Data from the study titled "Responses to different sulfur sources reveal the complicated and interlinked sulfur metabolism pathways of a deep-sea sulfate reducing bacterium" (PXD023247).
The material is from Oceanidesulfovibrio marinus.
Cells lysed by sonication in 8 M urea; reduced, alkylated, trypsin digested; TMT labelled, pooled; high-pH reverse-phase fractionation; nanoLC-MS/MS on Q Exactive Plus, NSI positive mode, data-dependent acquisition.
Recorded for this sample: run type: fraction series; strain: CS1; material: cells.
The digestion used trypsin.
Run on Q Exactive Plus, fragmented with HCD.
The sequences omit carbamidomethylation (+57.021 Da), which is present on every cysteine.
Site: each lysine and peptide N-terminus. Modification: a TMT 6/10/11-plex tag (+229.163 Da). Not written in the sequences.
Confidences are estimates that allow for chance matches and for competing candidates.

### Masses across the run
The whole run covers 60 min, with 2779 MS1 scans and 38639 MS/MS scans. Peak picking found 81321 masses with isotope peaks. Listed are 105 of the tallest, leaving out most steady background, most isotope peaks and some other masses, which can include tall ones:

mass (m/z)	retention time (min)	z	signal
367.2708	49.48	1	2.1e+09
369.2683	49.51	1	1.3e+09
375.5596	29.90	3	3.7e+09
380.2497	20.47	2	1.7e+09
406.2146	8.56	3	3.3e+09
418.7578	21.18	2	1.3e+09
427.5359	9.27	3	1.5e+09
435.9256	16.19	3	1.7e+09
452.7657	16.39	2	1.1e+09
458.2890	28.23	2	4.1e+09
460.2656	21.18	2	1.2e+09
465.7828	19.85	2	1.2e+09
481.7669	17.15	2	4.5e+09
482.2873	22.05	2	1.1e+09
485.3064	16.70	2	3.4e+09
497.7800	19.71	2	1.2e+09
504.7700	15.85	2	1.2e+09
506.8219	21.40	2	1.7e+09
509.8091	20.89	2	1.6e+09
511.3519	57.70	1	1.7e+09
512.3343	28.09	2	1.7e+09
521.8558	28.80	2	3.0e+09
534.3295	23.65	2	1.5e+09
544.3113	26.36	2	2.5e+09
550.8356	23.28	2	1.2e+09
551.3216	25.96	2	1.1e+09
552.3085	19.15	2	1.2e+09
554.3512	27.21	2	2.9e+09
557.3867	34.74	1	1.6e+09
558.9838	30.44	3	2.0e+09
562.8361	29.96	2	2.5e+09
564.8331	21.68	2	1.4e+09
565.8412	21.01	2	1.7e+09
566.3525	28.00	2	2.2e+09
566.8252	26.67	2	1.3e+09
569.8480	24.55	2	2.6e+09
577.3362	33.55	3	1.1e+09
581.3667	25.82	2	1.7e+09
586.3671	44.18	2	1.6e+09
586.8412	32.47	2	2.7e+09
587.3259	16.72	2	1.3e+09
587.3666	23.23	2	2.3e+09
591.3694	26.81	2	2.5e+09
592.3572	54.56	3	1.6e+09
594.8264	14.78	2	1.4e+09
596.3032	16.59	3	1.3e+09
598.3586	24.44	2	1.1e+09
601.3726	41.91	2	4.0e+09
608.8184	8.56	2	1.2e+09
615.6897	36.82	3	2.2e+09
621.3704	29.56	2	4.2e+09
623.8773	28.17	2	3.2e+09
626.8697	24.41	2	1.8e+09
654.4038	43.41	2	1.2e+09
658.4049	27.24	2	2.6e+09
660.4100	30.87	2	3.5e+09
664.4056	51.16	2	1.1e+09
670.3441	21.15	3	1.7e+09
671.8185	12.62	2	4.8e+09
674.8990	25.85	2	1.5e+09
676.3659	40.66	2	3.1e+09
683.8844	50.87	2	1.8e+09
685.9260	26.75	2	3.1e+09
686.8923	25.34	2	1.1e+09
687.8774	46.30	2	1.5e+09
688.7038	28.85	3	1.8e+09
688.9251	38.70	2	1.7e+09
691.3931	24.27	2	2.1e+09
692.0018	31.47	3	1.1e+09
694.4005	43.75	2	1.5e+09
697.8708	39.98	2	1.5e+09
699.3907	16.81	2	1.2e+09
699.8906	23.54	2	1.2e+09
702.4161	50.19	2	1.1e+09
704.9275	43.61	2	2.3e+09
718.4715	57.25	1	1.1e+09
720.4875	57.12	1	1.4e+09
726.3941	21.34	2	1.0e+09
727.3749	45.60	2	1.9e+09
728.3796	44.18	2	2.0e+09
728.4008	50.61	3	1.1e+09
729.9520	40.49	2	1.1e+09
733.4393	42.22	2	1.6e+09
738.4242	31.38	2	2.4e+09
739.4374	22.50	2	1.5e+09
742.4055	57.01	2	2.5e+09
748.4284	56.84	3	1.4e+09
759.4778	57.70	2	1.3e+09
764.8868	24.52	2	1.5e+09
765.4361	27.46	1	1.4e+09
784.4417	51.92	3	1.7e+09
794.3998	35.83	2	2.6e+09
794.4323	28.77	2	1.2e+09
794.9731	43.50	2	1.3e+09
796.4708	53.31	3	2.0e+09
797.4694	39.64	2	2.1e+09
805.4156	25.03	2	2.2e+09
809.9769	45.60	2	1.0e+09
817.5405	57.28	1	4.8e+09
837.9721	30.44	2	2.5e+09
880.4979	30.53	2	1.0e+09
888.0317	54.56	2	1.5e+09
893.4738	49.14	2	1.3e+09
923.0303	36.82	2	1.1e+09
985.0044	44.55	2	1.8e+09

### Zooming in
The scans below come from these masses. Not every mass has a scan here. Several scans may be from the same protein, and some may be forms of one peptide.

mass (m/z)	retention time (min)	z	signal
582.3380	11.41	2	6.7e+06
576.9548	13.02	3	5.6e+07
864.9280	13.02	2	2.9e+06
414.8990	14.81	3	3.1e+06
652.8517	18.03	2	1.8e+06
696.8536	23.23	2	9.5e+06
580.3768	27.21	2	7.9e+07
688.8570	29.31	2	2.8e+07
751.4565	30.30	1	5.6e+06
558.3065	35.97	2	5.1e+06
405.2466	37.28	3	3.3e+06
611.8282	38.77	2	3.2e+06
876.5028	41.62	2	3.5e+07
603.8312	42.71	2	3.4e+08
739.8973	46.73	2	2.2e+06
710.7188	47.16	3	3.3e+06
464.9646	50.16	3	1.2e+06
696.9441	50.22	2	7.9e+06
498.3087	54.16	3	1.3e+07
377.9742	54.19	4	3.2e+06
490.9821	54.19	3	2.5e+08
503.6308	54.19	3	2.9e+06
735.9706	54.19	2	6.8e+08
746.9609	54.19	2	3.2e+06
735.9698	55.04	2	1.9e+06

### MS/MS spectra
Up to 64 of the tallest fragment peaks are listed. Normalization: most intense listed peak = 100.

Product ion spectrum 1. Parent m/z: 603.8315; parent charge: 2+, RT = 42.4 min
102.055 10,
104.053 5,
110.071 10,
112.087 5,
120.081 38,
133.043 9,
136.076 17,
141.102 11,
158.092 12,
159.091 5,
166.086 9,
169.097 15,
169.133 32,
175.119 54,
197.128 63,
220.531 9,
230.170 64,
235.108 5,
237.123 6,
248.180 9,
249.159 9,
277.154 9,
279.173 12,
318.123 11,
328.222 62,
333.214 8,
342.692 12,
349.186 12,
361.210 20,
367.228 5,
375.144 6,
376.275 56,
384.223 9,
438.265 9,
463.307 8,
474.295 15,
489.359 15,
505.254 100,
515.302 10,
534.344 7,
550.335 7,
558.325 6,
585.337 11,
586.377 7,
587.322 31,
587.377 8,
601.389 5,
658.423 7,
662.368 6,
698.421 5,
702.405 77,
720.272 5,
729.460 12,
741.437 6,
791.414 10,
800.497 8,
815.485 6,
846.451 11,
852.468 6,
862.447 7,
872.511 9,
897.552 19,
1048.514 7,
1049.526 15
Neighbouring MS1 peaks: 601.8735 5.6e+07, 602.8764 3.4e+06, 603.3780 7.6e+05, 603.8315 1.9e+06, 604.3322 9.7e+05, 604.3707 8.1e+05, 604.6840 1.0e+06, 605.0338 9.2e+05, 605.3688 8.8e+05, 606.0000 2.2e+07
Rank 1: MLLDLGCR
Assignment confidence: firm
Other possibilities: none in contention
Peak assignments:
mz,ion
104.053,immonium M
112.087,immonium R-NH3
133.043,immonium C(cam)
158.092,y1-NH3
175.119,y1
230.170,tag ion
318.123,y2-NH3
333.214,a1
361.210,b1
375.144,y3-NH3
474.295,b2
505.254,y4
587.377,b3
702.405,b4
815.485,b5
846.451,y7
872.511,b6

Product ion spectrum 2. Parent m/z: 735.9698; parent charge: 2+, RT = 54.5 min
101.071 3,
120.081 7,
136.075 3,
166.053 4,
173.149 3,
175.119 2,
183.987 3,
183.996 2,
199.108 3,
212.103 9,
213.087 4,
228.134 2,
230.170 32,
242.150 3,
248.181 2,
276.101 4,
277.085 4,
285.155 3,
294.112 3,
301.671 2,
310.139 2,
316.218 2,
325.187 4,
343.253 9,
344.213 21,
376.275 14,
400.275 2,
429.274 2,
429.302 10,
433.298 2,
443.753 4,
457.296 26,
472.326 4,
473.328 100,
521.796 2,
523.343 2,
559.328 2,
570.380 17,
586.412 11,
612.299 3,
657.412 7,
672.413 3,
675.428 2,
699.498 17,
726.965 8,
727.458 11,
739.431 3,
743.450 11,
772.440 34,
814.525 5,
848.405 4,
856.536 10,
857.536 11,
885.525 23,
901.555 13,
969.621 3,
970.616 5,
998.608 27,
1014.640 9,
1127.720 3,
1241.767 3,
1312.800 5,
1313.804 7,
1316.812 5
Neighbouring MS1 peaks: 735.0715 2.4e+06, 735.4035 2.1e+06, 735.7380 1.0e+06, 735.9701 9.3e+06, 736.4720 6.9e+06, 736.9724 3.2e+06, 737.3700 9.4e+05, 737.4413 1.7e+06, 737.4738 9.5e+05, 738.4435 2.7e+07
Rank 1: NILSDLLPK
Assignment confidence: firm
Other possibilities: none in contention
Peak assignments:
mz,ion
230.170,tag ion
316.218,a1
344.213,b1
376.275,y1
429.302,a2
457.296,b2
473.328,y2
570.380,b3
586.412,y3
657.412,b4
699.498,y4
726.965,prec-H2O²⁺
727.458,prec-NH3²⁺
772.440,b5
814.525,y5
885.525,b6
901.555,y6
970.616,a7
998.608,b7
1014.640,y7
1127.720,y8

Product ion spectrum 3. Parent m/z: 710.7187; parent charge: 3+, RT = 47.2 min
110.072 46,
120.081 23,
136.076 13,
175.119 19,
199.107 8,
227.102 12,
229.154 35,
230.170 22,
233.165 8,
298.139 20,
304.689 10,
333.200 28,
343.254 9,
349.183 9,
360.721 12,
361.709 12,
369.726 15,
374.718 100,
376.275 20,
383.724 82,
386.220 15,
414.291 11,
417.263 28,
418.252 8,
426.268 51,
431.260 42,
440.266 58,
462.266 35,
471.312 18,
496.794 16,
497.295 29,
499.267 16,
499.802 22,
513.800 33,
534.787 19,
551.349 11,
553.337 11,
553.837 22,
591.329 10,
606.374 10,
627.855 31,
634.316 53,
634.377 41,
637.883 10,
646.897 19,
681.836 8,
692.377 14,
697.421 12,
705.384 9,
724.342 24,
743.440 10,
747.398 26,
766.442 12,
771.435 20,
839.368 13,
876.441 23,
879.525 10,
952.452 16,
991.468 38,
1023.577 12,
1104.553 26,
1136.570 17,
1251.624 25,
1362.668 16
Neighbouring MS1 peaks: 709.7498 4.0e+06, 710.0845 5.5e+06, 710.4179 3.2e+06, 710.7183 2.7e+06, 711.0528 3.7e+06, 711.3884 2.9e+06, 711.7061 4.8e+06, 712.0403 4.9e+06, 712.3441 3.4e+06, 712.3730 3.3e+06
Rank 1: LAHGGTIFLDEIGDISSR
Assignment confidence: firm
Other possibilities: none in contention
Peak assignments:
mz,ion
110.072,immonium H
120.081,immonium F
175.119,y1
230.170,tag ion
304.689,b4²⁺
333.200,b5²⁺
343.254,b1
349.183,y3
374.718,b6-H2O²⁺
383.724,b6²⁺
414.291,b2
431.260,b7-H2O²⁺
440.266,b7²⁺
462.266,y4
513.800,b8²⁺
551.349,b3
627.855,b10²⁺
634.316,y6
692.377,b11²⁺
747.398,y7
766.442,b6
876.441,y8
879.525,b7
991.468,y9
1104.553,y10
1251.624,y11

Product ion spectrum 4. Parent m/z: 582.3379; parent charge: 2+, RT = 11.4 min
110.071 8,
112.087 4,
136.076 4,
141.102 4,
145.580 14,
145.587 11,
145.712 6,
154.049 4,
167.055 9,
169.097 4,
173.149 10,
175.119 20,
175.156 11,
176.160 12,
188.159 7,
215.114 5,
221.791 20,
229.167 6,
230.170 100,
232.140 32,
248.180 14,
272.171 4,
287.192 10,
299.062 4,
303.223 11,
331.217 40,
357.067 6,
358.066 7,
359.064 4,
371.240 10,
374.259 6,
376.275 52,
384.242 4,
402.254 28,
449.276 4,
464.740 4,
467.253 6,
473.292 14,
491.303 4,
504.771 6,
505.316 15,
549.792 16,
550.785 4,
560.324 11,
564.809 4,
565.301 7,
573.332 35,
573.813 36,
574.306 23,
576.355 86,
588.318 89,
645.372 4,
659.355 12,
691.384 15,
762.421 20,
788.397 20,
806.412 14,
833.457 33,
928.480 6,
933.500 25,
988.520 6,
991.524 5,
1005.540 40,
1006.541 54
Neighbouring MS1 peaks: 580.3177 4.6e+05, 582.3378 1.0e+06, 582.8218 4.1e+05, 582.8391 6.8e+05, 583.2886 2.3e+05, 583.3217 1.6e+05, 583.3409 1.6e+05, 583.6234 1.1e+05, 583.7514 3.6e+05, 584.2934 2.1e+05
Rank 1: TAADAEK
Assignment confidence: firm
Other possibilities: none in contention
Peak assignments:
mz,ion
230.170,tag ion
303.223,a1
331.217,b1
374.259,a2
376.275,y1
384.242,b2-H2O
402.254,b2
473.292,b3
505.316,y2
560.324,a4
573.332,prec-H2O²⁺
576.355,y3
588.318,b4
659.355,b5
691.384,y4
762.421,y5
788.397,b6
833.457,y6

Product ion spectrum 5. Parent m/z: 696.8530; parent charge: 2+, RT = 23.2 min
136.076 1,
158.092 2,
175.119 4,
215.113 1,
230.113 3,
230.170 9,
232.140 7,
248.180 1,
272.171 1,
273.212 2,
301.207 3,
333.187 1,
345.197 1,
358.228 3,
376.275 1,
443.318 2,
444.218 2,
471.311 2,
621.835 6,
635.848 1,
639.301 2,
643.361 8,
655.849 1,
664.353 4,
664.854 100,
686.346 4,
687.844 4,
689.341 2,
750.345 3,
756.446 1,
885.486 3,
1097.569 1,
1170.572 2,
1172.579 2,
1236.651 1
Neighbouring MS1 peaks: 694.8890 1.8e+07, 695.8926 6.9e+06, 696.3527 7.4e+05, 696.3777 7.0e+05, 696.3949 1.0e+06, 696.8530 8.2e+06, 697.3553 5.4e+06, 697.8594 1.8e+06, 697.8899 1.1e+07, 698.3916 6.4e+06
Rank 1: AGIGDIEM(+15.99)EGR
Assignment confidence: firm
Other possibilities: none in contention
Peak assignments:
mz,ion
158.092,y1-NH3
175.119,y1
215.113,y2-NH3
230.170,tag ion
232.140,y2
273.212,a1
301.207,b1
358.228,b2
443.318,a3
444.218,y4-CH4SO
471.311,b3
643.361,b5
664.854,prec-CH4SO²⁺
686.346,y6-CH4SO
687.844,prec-H2O²⁺
750.345,y6
756.446,b6
885.486,b7
1097.569,b9-CH4SO

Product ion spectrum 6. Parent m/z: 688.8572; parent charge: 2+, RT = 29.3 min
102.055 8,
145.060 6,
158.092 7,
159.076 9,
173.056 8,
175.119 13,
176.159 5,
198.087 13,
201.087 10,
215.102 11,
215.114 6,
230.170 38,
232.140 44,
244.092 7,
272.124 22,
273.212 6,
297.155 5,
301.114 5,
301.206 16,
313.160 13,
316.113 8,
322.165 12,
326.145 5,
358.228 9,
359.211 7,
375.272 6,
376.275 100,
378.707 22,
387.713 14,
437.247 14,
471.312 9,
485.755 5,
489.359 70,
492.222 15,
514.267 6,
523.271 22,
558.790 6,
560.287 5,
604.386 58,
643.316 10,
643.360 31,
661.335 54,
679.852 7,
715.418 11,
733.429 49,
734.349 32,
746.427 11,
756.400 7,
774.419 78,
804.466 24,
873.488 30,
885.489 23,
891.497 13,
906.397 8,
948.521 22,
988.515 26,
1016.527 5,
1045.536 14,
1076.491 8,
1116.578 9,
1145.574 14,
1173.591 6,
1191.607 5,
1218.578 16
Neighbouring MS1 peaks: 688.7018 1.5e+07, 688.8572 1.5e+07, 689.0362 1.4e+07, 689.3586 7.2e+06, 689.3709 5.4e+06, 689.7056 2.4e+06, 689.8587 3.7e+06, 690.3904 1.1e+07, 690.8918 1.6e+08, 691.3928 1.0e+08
Against scan 5, this peptide measures about 15.99 Da lighter. Recurring here: that scan's b1, b2, b3, b5, b7, y1 and y2. Shifted by that mass: scan 5's y6 to 734.349.
Rank 1: AGIGDIEMEGR
Assignment confidence: firm
Other possibilities: none in contention
Peak assignments:
mz,ion
102.055,immonium E
158.092,y1-NH3
175.119,y1
215.114,y2-NH3
230.170,tag ion
232.140,y2
273.212,a1
301.206,b1
358.228,b2
471.312,b3
492.222,y4
643.360,b5
679.852,prec-H2O²⁺
734.349,y6
885.489,b7
906.397,y8
1016.527,b8
1145.574,b9
Looks chimeric with: ENSTIVDGAGSAEDIK (3+), giving y1 376.275, y2 489.359, b3 560.287, y3 604.386, b4 661.335, y4 733.429, b5 774.419, y5 804.466, b6 873.488, y6 891.497, y7 948.521, b7 988.515, b8 1045.536, b9 1116.578, b10 1173.591, y10 1191.607

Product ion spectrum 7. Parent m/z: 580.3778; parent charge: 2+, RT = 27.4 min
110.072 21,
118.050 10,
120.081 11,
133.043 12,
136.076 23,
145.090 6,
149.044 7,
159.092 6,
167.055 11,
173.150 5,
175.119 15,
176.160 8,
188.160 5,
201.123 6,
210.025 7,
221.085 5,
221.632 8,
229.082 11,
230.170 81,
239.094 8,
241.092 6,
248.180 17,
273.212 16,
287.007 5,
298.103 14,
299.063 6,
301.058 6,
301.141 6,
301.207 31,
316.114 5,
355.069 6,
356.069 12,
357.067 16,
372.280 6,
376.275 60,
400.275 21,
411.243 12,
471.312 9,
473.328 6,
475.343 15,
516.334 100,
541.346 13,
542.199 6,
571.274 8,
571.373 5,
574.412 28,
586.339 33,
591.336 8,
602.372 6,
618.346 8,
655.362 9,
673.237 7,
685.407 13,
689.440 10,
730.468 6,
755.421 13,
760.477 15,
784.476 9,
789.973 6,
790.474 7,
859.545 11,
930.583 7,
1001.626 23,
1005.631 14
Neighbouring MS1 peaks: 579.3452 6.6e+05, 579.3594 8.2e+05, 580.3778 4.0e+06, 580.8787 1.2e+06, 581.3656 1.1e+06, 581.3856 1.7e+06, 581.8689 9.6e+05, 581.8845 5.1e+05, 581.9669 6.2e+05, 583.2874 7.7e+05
Rank 1: AVADVVK
Assignment confidence: firm
Other possibilities: none in contention
Peak assignments:
mz,ion
230.170,tag ion
273.212,a1
301.207,b1
372.280,a2
376.275,y1
400.275,b2
471.312,b3
475.343,y2
571.373,prec-H2O²⁺
574.412,y3
586.339,b4
685.407,b5
689.440,y4
760.477,y5
784.476,b6
859.545,y6

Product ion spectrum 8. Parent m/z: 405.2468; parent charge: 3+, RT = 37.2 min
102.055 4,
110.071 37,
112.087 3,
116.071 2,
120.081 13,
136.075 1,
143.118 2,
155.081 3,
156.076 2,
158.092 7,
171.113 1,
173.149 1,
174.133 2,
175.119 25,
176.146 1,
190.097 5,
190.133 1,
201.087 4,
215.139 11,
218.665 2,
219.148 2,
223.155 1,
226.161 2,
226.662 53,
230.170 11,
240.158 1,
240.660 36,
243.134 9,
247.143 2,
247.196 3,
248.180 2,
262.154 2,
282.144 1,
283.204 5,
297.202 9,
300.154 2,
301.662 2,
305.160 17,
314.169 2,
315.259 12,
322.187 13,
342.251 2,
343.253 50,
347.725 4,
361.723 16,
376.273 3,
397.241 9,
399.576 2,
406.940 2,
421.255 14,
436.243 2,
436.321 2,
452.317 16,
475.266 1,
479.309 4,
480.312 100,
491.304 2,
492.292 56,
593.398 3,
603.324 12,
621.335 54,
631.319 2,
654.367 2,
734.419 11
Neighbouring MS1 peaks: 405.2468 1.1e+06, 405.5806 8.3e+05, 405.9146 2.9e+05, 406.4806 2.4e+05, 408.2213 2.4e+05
Rank 1: LHLEAVFR
Assignment confidence: firm
Other possibilities: none in contention
Peak assignments:
mz,ion
102.055,immonium E
110.071,immonium H
112.087,immonium R-NH3
120.081,immonium F
143.118,internal-AV-CO
158.092,y1-NH3
171.113,internal-AV
175.119,y1
201.087,internal-EA
215.139,internal-LE-CO
219.148,internal-VF-CO
230.170,tag ion
240.660,b2²⁺
243.134,internal-LE
247.143,internal-VF
282.144,internal-EAV-H2O
297.202,b3²⁺
300.154,internal-EAV
305.160,y2-NH3
314.169,internal-LEA
315.259,a1
322.187,y2
343.253,b1
361.723,b4²⁺
397.241,b5²⁺
421.255,y3
436.243,y7²⁺
452.317,a2
475.266,y4-NH3
480.312,b2
492.292,y4
593.398,b3
603.324,y5-H2O
621.335,y5
734.419,y6

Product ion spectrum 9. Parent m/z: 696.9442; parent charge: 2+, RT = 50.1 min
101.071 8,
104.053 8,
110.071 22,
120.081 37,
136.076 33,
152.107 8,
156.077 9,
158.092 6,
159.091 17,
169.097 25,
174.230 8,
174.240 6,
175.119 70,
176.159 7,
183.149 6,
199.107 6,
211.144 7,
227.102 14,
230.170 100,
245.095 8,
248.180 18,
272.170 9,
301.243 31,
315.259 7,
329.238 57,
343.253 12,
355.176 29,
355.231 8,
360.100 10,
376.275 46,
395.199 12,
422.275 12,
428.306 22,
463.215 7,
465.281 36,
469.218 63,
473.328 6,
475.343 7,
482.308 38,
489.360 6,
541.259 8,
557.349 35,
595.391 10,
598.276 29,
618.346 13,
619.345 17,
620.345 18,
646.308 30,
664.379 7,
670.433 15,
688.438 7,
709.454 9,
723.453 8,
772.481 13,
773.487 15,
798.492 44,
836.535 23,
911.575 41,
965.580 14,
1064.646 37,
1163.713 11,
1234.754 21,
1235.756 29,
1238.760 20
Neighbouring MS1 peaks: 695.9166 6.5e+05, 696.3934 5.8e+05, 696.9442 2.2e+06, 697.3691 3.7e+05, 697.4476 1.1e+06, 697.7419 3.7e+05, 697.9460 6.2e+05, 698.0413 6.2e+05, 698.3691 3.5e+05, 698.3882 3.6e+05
Rank 1: VVEIQLPPLR
Assignment confidence: firm
Other possibilities: none in contention
Peak assignments:
mz,ion
101.071,immonium Q
158.092,y1-NH3
175.119,y1
230.170,tag ion
301.243,a1
329.238,b1
355.231,internal-IQL
428.306,b2
465.281,y4-NH3
482.308,y4
557.349,b3
595.391,y5
670.433,b4
723.453,y6
798.492,b5
836.535,y7
911.575,b6
965.580,y8
1064.646,y9

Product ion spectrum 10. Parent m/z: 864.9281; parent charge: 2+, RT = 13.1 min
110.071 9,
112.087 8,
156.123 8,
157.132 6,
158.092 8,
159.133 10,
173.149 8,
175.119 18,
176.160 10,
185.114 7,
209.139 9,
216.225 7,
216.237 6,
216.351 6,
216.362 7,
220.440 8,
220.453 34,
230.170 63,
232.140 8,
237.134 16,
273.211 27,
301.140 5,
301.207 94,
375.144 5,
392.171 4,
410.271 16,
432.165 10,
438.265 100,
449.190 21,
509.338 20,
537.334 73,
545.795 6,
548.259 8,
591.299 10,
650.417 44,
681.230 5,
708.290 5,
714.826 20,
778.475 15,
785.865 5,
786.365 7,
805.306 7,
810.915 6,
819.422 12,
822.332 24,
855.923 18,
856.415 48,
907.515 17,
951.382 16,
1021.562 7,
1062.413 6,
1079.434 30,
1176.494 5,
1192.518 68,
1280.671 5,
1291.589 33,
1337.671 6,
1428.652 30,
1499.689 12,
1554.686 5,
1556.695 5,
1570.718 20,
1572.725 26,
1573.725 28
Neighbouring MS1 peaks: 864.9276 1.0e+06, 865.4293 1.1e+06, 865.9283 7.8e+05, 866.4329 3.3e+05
Rank 1: AHVIQENCVGCGR
Assignment confidence: firm
Other possibilities: none in contention
Peak assignments:
mz,ion
110.071,immonium H
112.087,immonium R-NH3
158.092,y1-NH3
175.119,y1
209.139,internal-HV-CO
230.170,tag ion
232.140,y2
237.134,internal-HV
273.211,a1
301.207,b1
375.144,y3-NH3
392.171,y3
410.271,a2
432.165,y4-NH3
438.265,b2
449.190,y4
509.338,a3
537.334,b3
548.259,y5
591.299,b8²⁺
650.417,b4
708.290,y6
714.826,y12²⁺
778.475,b5
805.306,y7-NH3
822.332,y7
855.923,prec-H2O²⁺
856.415,prec-NH3²⁺
907.515,b6
951.382,y8
1021.562,b7
1062.413,y9-NH3
1079.434,y9
1192.518,y10
1291.589,y11
1337.671,b10
1428.652,y12

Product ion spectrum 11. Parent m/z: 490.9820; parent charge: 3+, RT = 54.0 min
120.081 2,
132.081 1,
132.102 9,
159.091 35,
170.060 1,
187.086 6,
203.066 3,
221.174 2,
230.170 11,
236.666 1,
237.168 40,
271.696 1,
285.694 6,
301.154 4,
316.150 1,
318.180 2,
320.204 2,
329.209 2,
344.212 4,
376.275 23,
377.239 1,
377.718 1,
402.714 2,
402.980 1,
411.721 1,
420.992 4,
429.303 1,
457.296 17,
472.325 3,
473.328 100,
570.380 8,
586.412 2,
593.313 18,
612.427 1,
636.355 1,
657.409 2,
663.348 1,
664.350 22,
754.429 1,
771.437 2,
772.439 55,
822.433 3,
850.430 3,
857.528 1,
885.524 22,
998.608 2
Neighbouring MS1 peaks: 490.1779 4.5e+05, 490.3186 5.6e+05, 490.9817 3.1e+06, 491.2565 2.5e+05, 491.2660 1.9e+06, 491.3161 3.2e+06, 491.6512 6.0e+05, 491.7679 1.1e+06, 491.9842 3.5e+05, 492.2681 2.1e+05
Same neutral mass as scan 2, in a different charge state. Shared peaks include that scan's b3, b4, b5, b6, b7, y1, y2 and y3.
Rank 1: NILSDLLPK
Assignment confidence: firm
Other possibilities: none in contention
Peak assignments:
mz,ion
203.066,internal-SD
230.170,tag ion
237.168,y2²⁺
316.150,internal-LSD
344.212,b1
376.275,y1
429.303,a2
457.296,b2
473.328,y2
570.380,b3
586.412,y3
657.409,b4
754.429,b5-H2O
772.439,b5
857.528,a6
885.524,b6
998.608,b7

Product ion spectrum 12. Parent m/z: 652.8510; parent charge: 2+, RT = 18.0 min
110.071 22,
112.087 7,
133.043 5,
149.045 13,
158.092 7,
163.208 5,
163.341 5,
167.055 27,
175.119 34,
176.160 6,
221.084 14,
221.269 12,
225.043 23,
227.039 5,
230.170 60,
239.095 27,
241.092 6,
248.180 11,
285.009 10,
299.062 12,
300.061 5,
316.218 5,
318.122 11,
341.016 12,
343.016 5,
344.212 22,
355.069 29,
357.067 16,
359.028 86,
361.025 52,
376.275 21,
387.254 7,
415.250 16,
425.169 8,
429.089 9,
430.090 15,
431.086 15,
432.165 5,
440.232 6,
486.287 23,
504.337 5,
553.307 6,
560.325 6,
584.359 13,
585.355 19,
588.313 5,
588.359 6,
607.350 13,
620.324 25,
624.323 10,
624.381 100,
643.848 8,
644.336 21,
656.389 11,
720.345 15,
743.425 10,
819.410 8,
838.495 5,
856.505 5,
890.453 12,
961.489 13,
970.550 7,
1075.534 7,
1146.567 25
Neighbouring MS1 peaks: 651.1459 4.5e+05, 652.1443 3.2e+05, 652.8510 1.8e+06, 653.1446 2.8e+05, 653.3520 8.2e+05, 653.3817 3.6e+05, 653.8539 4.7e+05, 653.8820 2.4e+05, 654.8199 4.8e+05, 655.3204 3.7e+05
Rank 1: NAAVASLNCR
Assignment confidence: firm
Other possibilities: none in contention
Peak assignments:
mz,ion
112.087,immonium R-NH3
133.043,immonium C(cam)
158.092,y1-NH3
175.119,y1
230.170,tag ion
316.218,a1
318.122,y2-NH3
344.212,b1
387.254,a2
415.250,b2
432.165,y3-NH3
486.287,b3
585.355,b4
643.848,prec-H2O²⁺
644.336,prec-NH3²⁺
656.389,b5
720.345,y6
743.425,b6
819.410,y7
838.495,b7-H2O
856.505,b7
890.453,y8
961.489,y9
970.550,b8

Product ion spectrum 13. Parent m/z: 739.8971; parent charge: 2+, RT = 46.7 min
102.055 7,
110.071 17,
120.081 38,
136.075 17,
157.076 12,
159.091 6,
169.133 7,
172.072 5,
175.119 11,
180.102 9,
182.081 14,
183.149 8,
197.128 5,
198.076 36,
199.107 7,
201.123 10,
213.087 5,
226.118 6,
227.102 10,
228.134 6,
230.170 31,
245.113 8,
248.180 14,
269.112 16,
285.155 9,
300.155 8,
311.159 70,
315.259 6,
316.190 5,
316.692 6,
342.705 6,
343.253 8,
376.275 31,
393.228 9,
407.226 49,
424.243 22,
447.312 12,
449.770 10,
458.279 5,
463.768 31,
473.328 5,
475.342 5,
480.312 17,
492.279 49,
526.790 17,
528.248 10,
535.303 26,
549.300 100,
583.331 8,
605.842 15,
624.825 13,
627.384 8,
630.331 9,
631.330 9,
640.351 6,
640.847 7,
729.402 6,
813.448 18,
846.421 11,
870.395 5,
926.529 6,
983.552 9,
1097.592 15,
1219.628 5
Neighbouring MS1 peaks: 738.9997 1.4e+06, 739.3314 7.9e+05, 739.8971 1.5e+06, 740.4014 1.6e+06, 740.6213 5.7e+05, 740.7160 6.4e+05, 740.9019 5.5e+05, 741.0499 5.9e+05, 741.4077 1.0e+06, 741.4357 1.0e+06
Rank 1: LHFGELGNISY
Assignment confidence: firm
Other possibilities: none in contention
Peak assignments:
mz,ion
102.055,immonium E
110.071,immonium H
120.081,immonium F
136.075,immonium Y
172.072,internal-GN
182.081,y1
201.123,internal-IS
228.134,internal-NI
230.170,tag ion
269.112,y2
285.155,internal-LGN
300.155,internal-GEL
315.259,a1
343.253,b1
407.226,b5²⁺
463.768,b6²⁺
480.312,b2
492.279,b7²⁺
549.300,b8²⁺
605.842,b9²⁺
627.384,b3
640.351,b10-H2O²⁺
640.847,b10-NH3²⁺
813.448,b5
926.529,b6
983.552,b7
1097.592,b8

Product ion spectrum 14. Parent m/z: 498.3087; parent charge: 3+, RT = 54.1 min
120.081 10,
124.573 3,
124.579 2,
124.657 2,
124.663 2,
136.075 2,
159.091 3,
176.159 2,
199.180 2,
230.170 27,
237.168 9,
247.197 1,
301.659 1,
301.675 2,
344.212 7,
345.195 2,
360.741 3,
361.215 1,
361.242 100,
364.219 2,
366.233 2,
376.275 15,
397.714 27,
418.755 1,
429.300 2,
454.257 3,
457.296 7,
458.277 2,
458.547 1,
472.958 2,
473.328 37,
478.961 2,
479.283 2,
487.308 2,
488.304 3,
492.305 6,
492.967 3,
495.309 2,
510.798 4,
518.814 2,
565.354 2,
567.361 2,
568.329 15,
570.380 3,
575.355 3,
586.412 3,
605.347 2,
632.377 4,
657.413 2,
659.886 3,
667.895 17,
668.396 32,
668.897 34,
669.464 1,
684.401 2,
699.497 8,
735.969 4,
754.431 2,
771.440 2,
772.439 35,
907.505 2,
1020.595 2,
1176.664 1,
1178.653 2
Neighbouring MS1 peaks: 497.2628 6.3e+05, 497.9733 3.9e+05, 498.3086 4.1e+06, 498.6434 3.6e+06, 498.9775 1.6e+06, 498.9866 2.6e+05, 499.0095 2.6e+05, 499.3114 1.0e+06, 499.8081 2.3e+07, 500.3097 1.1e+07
Against scan 2, this peptide measures about 21.98 Da heavier. Recurring here: scan 2's b1, b2, b3, b4, y1, y2, y3 and y4. Moved by the same mass: that scan's b6 to 907.505, b7 to 1020.595.
Rank 1: NILSDLLPK with a sodium ion in place of a proton (+21.982 Da); the site is not settled
Assignment confidence: good
Other possibilities: none in contention
Peak assignments:
mz,ion
230.170,tag ion
237.168,y2²⁺
344.212,b1
376.275,y1
418.755,y5²⁺
429.300,a2
457.296,b2
473.328,y2
492.305,prec-H2O³⁺
518.814,y7²⁺
570.380,b3
575.355,y8²⁺
586.412,y3
657.413,b4
699.497,y4
907.505,b6
1020.595,b7

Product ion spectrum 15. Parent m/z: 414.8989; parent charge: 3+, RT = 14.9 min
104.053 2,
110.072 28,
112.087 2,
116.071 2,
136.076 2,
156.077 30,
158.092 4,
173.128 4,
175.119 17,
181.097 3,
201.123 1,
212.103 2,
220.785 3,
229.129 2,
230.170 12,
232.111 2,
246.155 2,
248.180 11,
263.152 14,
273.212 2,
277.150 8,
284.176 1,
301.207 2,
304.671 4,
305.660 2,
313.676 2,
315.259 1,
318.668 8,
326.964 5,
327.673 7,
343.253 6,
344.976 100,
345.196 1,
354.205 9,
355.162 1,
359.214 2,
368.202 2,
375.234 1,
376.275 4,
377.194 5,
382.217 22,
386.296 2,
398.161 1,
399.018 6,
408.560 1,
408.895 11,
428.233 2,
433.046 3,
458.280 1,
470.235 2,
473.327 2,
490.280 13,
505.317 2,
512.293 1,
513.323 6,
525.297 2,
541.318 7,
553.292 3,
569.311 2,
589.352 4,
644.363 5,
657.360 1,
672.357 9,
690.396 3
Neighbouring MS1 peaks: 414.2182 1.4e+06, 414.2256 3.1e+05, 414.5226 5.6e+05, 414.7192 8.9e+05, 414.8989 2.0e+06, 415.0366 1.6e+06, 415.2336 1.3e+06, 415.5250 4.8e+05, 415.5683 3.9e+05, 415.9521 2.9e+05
Rank 1: EGHTVLMAR
Assignment confidence: firm
Other possibilities: none in contention
Peak assignments:
mz,ion
104.053,immonium M
110.072,immonium H
112.087,immonium R-NH3
158.092,y1-NH3
175.119,y1
229.129,y2-NH3
230.170,tag ion
246.155,y2
277.150,b3²⁺
318.668,b4-H2O²⁺
327.673,b4²⁺
359.214,b1
368.202,b5-H2O²⁺
377.194,y3
408.895,prec-H2O³⁺
490.280,y4
525.297,a3
553.292,b3
589.352,y5
690.396,y6

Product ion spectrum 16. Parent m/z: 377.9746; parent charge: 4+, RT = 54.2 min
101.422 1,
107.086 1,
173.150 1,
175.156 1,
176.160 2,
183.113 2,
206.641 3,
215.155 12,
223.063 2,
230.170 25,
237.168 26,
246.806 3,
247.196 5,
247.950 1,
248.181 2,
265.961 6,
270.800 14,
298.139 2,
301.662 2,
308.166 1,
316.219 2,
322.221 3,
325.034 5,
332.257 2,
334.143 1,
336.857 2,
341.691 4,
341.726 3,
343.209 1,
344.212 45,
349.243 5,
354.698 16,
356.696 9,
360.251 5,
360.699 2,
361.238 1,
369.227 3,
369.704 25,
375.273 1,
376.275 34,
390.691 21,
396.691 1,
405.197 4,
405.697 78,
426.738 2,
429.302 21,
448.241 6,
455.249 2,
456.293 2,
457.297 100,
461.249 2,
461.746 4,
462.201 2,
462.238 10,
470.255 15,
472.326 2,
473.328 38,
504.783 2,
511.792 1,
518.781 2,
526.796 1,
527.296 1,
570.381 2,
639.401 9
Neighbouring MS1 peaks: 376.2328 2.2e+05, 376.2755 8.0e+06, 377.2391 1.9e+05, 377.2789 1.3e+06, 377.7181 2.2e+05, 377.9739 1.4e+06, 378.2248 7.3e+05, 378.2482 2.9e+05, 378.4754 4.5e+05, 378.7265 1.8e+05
Relative to scan 2, the neutral mass is about 37.94 Da heavier. Recurring here: scan 2's b1, b2, b3, y1 and y2.
Rank 1: NILSDLLPK + a calcium ion in place of two protons (+37.947 Da) (site open)
Assignment confidence: good
Other possibilities: none in contention
Peak assignments:
mz,ion
230.170,tag ion
237.168,y2²⁺
316.219,a1
344.212,b1
376.275,y1
426.738,y5²⁺
429.302,a2
457.297,b2
461.249,y6-H2O²⁺
470.255,y6²⁺
473.328,y2
526.796,y7²⁺
527.296,y7²⁺+i
570.381,b3
639.401,b4-H2O

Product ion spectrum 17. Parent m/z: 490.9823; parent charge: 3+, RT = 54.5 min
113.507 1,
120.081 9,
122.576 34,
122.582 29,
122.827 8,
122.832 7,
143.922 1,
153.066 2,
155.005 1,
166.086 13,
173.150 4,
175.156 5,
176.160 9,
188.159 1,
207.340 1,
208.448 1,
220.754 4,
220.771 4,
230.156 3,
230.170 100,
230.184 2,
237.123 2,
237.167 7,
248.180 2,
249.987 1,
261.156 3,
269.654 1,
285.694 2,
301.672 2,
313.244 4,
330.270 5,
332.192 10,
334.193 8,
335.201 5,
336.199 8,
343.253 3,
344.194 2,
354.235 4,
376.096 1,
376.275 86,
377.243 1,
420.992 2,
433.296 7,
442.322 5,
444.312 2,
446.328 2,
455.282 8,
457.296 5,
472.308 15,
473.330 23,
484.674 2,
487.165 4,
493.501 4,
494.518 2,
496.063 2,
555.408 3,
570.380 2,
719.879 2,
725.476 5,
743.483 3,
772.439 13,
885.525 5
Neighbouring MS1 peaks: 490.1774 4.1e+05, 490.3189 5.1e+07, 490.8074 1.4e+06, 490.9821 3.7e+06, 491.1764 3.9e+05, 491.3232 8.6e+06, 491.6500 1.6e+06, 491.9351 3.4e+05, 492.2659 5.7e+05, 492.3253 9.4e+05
Same neutral mass as scan 2, at another charge and at about the same time. Recurring here: that scan's b2, b3, b5, b6, y1 and y2.
Rank 1: NILSDLLPK
Assignment confidence: firm
Other possibilities: none in contention
Peak assignments:
mz,ion
230.170,tag ion
237.167,y2²⁺
376.275,y1
457.296,b2
473.330,y2
570.380,b3
772.439,b5
885.525,b6

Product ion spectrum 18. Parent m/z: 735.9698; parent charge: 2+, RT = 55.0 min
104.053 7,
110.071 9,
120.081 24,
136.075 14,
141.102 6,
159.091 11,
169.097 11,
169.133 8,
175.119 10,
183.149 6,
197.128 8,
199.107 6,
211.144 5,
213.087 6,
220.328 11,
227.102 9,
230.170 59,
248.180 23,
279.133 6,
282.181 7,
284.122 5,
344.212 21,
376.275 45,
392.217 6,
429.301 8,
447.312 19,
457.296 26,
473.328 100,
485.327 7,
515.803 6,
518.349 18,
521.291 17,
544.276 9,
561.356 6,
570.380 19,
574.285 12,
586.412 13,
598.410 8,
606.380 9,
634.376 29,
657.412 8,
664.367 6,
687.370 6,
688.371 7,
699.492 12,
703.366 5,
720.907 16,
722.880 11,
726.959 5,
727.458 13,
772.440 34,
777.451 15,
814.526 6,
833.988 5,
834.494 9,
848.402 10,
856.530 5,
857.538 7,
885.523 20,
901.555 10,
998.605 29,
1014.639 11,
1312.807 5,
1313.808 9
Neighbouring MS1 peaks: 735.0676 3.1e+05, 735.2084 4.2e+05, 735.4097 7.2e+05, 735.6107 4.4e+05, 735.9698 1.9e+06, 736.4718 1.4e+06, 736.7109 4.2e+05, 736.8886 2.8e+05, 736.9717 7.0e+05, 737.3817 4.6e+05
Same precursor as scan 2. Recurring here: scan 2's b7, y1, y2, y3, y4, y5, y6 and y7.
Rank 1: NILSDLLPK
Assignment confidence: firm
Other possibilities: none in contention
Peak assignments:
mz,ion
183.149,internal-LP-CO
211.144,internal-LP
230.170,tag ion
344.212,b1
376.275,y1
429.301,a2
457.296,b2
473.328,y2
570.380,b3
586.412,y3
657.412,b4
699.492,y4
726.959,prec-H2O²⁺
727.458,prec-NH3²⁺
772.440,b5
814.526,y5
885.523,b6
901.555,y6
998.605,b7
1014.639,y7

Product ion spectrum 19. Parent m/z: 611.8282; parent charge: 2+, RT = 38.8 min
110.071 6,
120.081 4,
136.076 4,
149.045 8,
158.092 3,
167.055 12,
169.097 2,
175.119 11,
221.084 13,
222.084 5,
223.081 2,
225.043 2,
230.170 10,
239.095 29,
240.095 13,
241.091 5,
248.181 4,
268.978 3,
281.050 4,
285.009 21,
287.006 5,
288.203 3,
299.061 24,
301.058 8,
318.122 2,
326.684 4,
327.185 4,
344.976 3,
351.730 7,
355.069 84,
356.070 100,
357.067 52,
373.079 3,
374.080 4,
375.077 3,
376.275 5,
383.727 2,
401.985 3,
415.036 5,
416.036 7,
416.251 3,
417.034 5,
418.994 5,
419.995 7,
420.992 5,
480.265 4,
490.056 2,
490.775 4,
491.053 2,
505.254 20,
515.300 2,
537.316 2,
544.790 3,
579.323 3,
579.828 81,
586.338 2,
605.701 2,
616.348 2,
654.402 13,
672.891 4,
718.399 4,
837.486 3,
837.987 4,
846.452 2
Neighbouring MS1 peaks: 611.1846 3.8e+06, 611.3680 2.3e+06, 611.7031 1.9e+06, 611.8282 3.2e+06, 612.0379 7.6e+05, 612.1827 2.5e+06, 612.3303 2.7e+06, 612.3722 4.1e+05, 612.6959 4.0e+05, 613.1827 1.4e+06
Relative to scan 1, the neutral mass is about 15.99 Da heavier. Shared peaks include scan 1's y1, y4 and y7. Moved by the same mass: scan 1's b4 to 718.399.
Rank 1: M(+15.99)LLDLGCR
Assignment confidence: good
Other possibilities: none in contention
Peak assignments:
mz,ion
158.092,y1-NH3
175.119,y1
230.170,tag ion
318.122,y2-NH3
505.254,y4
579.828,prec-CH4SO²⁺
654.402,b4-CH4SO
718.399,b4
846.452,y7

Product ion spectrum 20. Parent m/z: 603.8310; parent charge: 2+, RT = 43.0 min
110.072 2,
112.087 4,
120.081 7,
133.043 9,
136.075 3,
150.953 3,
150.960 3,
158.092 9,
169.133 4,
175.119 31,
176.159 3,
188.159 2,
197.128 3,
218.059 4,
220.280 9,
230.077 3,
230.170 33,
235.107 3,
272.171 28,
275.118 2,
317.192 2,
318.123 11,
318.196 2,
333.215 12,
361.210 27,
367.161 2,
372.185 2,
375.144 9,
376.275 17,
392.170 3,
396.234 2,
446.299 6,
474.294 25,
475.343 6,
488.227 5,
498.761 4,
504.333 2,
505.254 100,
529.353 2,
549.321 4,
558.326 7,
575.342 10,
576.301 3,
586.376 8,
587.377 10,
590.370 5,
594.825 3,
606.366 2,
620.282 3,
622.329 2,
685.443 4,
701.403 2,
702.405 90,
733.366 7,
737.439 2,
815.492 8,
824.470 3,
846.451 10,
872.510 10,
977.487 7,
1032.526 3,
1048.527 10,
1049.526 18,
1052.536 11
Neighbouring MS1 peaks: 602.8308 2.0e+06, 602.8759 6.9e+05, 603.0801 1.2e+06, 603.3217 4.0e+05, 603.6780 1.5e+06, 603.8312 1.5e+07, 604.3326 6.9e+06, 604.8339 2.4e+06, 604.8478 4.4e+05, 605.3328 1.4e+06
The same precursor as scan 1. The peaks in common include that scan's b2, b3, b4, b5, b6, y1, y4 and y7.
Rank 1: MLLDLGCR
Assignment confidence: firm
Other possibilities: none in contention
Peak assignments:
mz,ion
112.087,immonium R-NH3
133.043,immonium C(cam)
158.092,y1-NH3
175.119,y1
218.059,internal-GC
230.170,tag ion
318.123,y2-NH3
333.215,a1
361.210,b1
375.144,y3-NH3
392.170,y3
446.299,a2
474.294,b2
488.227,y4-NH3
505.254,y4
587.377,b3
594.825,prec-H2O²⁺
620.282,y5
702.405,b4
733.366,y6
815.492,b5
846.451,y7
872.510,b6

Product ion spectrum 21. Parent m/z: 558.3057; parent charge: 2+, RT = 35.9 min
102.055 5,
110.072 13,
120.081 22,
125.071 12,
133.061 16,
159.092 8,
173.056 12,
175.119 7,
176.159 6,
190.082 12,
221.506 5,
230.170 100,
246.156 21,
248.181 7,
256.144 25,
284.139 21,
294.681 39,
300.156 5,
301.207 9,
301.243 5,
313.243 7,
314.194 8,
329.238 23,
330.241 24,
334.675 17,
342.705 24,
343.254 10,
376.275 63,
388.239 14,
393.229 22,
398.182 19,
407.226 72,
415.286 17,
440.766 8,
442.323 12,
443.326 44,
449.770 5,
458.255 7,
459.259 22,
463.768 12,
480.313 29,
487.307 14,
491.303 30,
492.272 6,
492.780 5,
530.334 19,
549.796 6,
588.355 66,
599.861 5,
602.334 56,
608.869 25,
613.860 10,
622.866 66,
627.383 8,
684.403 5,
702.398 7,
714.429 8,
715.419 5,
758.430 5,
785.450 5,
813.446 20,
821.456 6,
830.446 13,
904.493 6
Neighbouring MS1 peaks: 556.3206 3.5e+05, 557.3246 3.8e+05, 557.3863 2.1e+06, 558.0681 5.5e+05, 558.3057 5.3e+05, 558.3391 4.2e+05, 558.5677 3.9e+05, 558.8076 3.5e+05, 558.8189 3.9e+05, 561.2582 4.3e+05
Compared with scan 13, this peptide measures about 363.18 Da lighter. The peaks in common include that scan's b1, b2, b3, b5, b5²⁺ and b6²⁺.
Rank 1: LHFGELGN
Assignment confidence: firm
Other possibilities: none in contention
Peak assignments:
mz,ion
102.055,immonium E
110.072,immonium H
120.081,immonium F
133.061,y1
173.056,y2-NH3
190.082,y2
230.170,tag ion
300.156,internal-GEL
342.705,b4²⁺
343.254,b1
407.226,b5²⁺
463.768,b6²⁺
480.313,b2
549.796,prec-NH3²⁺
627.383,b3
684.403,b4
785.450,a5
813.446,b5

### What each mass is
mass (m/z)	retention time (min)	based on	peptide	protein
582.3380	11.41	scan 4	TAADAEK	tpiA
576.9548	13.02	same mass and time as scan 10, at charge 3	AHVIQENCVGCGR	4Fe-4S ferredoxin (A0A6P1ZBW3)
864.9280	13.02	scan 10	AHVIQENCVGCGR	4Fe-4S ferredoxin (A0A6P1ZBW3)
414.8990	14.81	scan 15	EGHTVLMAR	Sigma-54-dependent Fis family transcriptional regulator (A0ABX6NLL5)
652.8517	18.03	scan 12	NAAVASLNCR	4Fe-4S ferredoxin (A0A6P1ZBW3)
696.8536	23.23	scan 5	AGIGDIEM(+15.99)EGR	4Fe-4S ferredoxin (A0A6P1ZBW3)
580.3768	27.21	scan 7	AVADVVK	4Fe-4S ferredoxin (A0A6P1ZBW3)
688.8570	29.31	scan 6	AGIGDIEMEGR	4Fe-4S ferredoxin (A0A6P1ZBW3)
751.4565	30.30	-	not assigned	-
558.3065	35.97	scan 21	LHFGELGN	4Fe-4S ferredoxin (A0A6P1ZBW3)
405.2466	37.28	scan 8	LHLEAVFR	Sigma-54-dependent Fis family transcriptional regulator (A0ABX6NLL5)
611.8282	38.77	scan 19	M(+15.99)LLDLGCR	tpiA
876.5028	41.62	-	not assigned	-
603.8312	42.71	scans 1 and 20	MLLDLGCR	tpiA
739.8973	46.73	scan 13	LHFGELGNISY	4Fe-4S ferredoxin (A0A6P1ZBW3)
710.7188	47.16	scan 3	LAHGGTIFLDEIGDISSR	Sigma-54-dependent Fis family transcriptional regulator (A0ABX6NLL5)
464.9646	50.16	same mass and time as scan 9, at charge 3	VVEIQLPPLR	Sigma-54-dependent Fis family transcriptional regulator (A0ABX6NLL5)
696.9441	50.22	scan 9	VVEIQLPPLR	Sigma-54-dependent Fis family transcriptional regulator (A0ABX6NLL5)
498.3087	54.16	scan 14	NILSDLLPK and a sodium ion in place of a proton (+21.982 Da), position not fixed by the fragments	tpiA
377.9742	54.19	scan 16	NILSDLLPK + a calcium ion in place of two protons (+37.947 Da) (site open)	tpiA
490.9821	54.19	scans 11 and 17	NILSDLLPK	tpiA
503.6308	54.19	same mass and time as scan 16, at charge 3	NILSDLLPK plus a calcium ion in place of two protons (+37.947 Da), site not determined	tpiA
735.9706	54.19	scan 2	NILSDLLPK	tpiA
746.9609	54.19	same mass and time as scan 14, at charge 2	NILSDLLPK, carrying a sodium ion in place of a proton (+21.982 Da) at an undetermined site	tpiA
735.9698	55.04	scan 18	NILSDLLPK	tpiA

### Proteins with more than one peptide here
- Scans 1, 2, 4, 11, 14, 16, 17, 18, 19 and 20: 3 peptides of Triosephosphate isomerase (tpiA, A0ABX6NBZ8). These scans cover residues 14-20, 83-90 and 194-202 of its 250 residues.
- Scans 3, 8, 9 and 15: 4 peptides of Sigma-54-dependent Fis family transcriptional regulator (E8L03_17315, A0ABX6NLL5). These scans cover residues 24-32, 137-144, 357-374 and 430-439 of its 570 residues.
- Scans 5, 6, 7, 10, 12, 13 and 21: 6 peptides of 4Fe-4S ferredoxin (DQK91_18085, A0A6P1ZBW3). These scans cover residues 31-41, 47-57, 65-71, 222-234 and 249-258 of its 377 residues.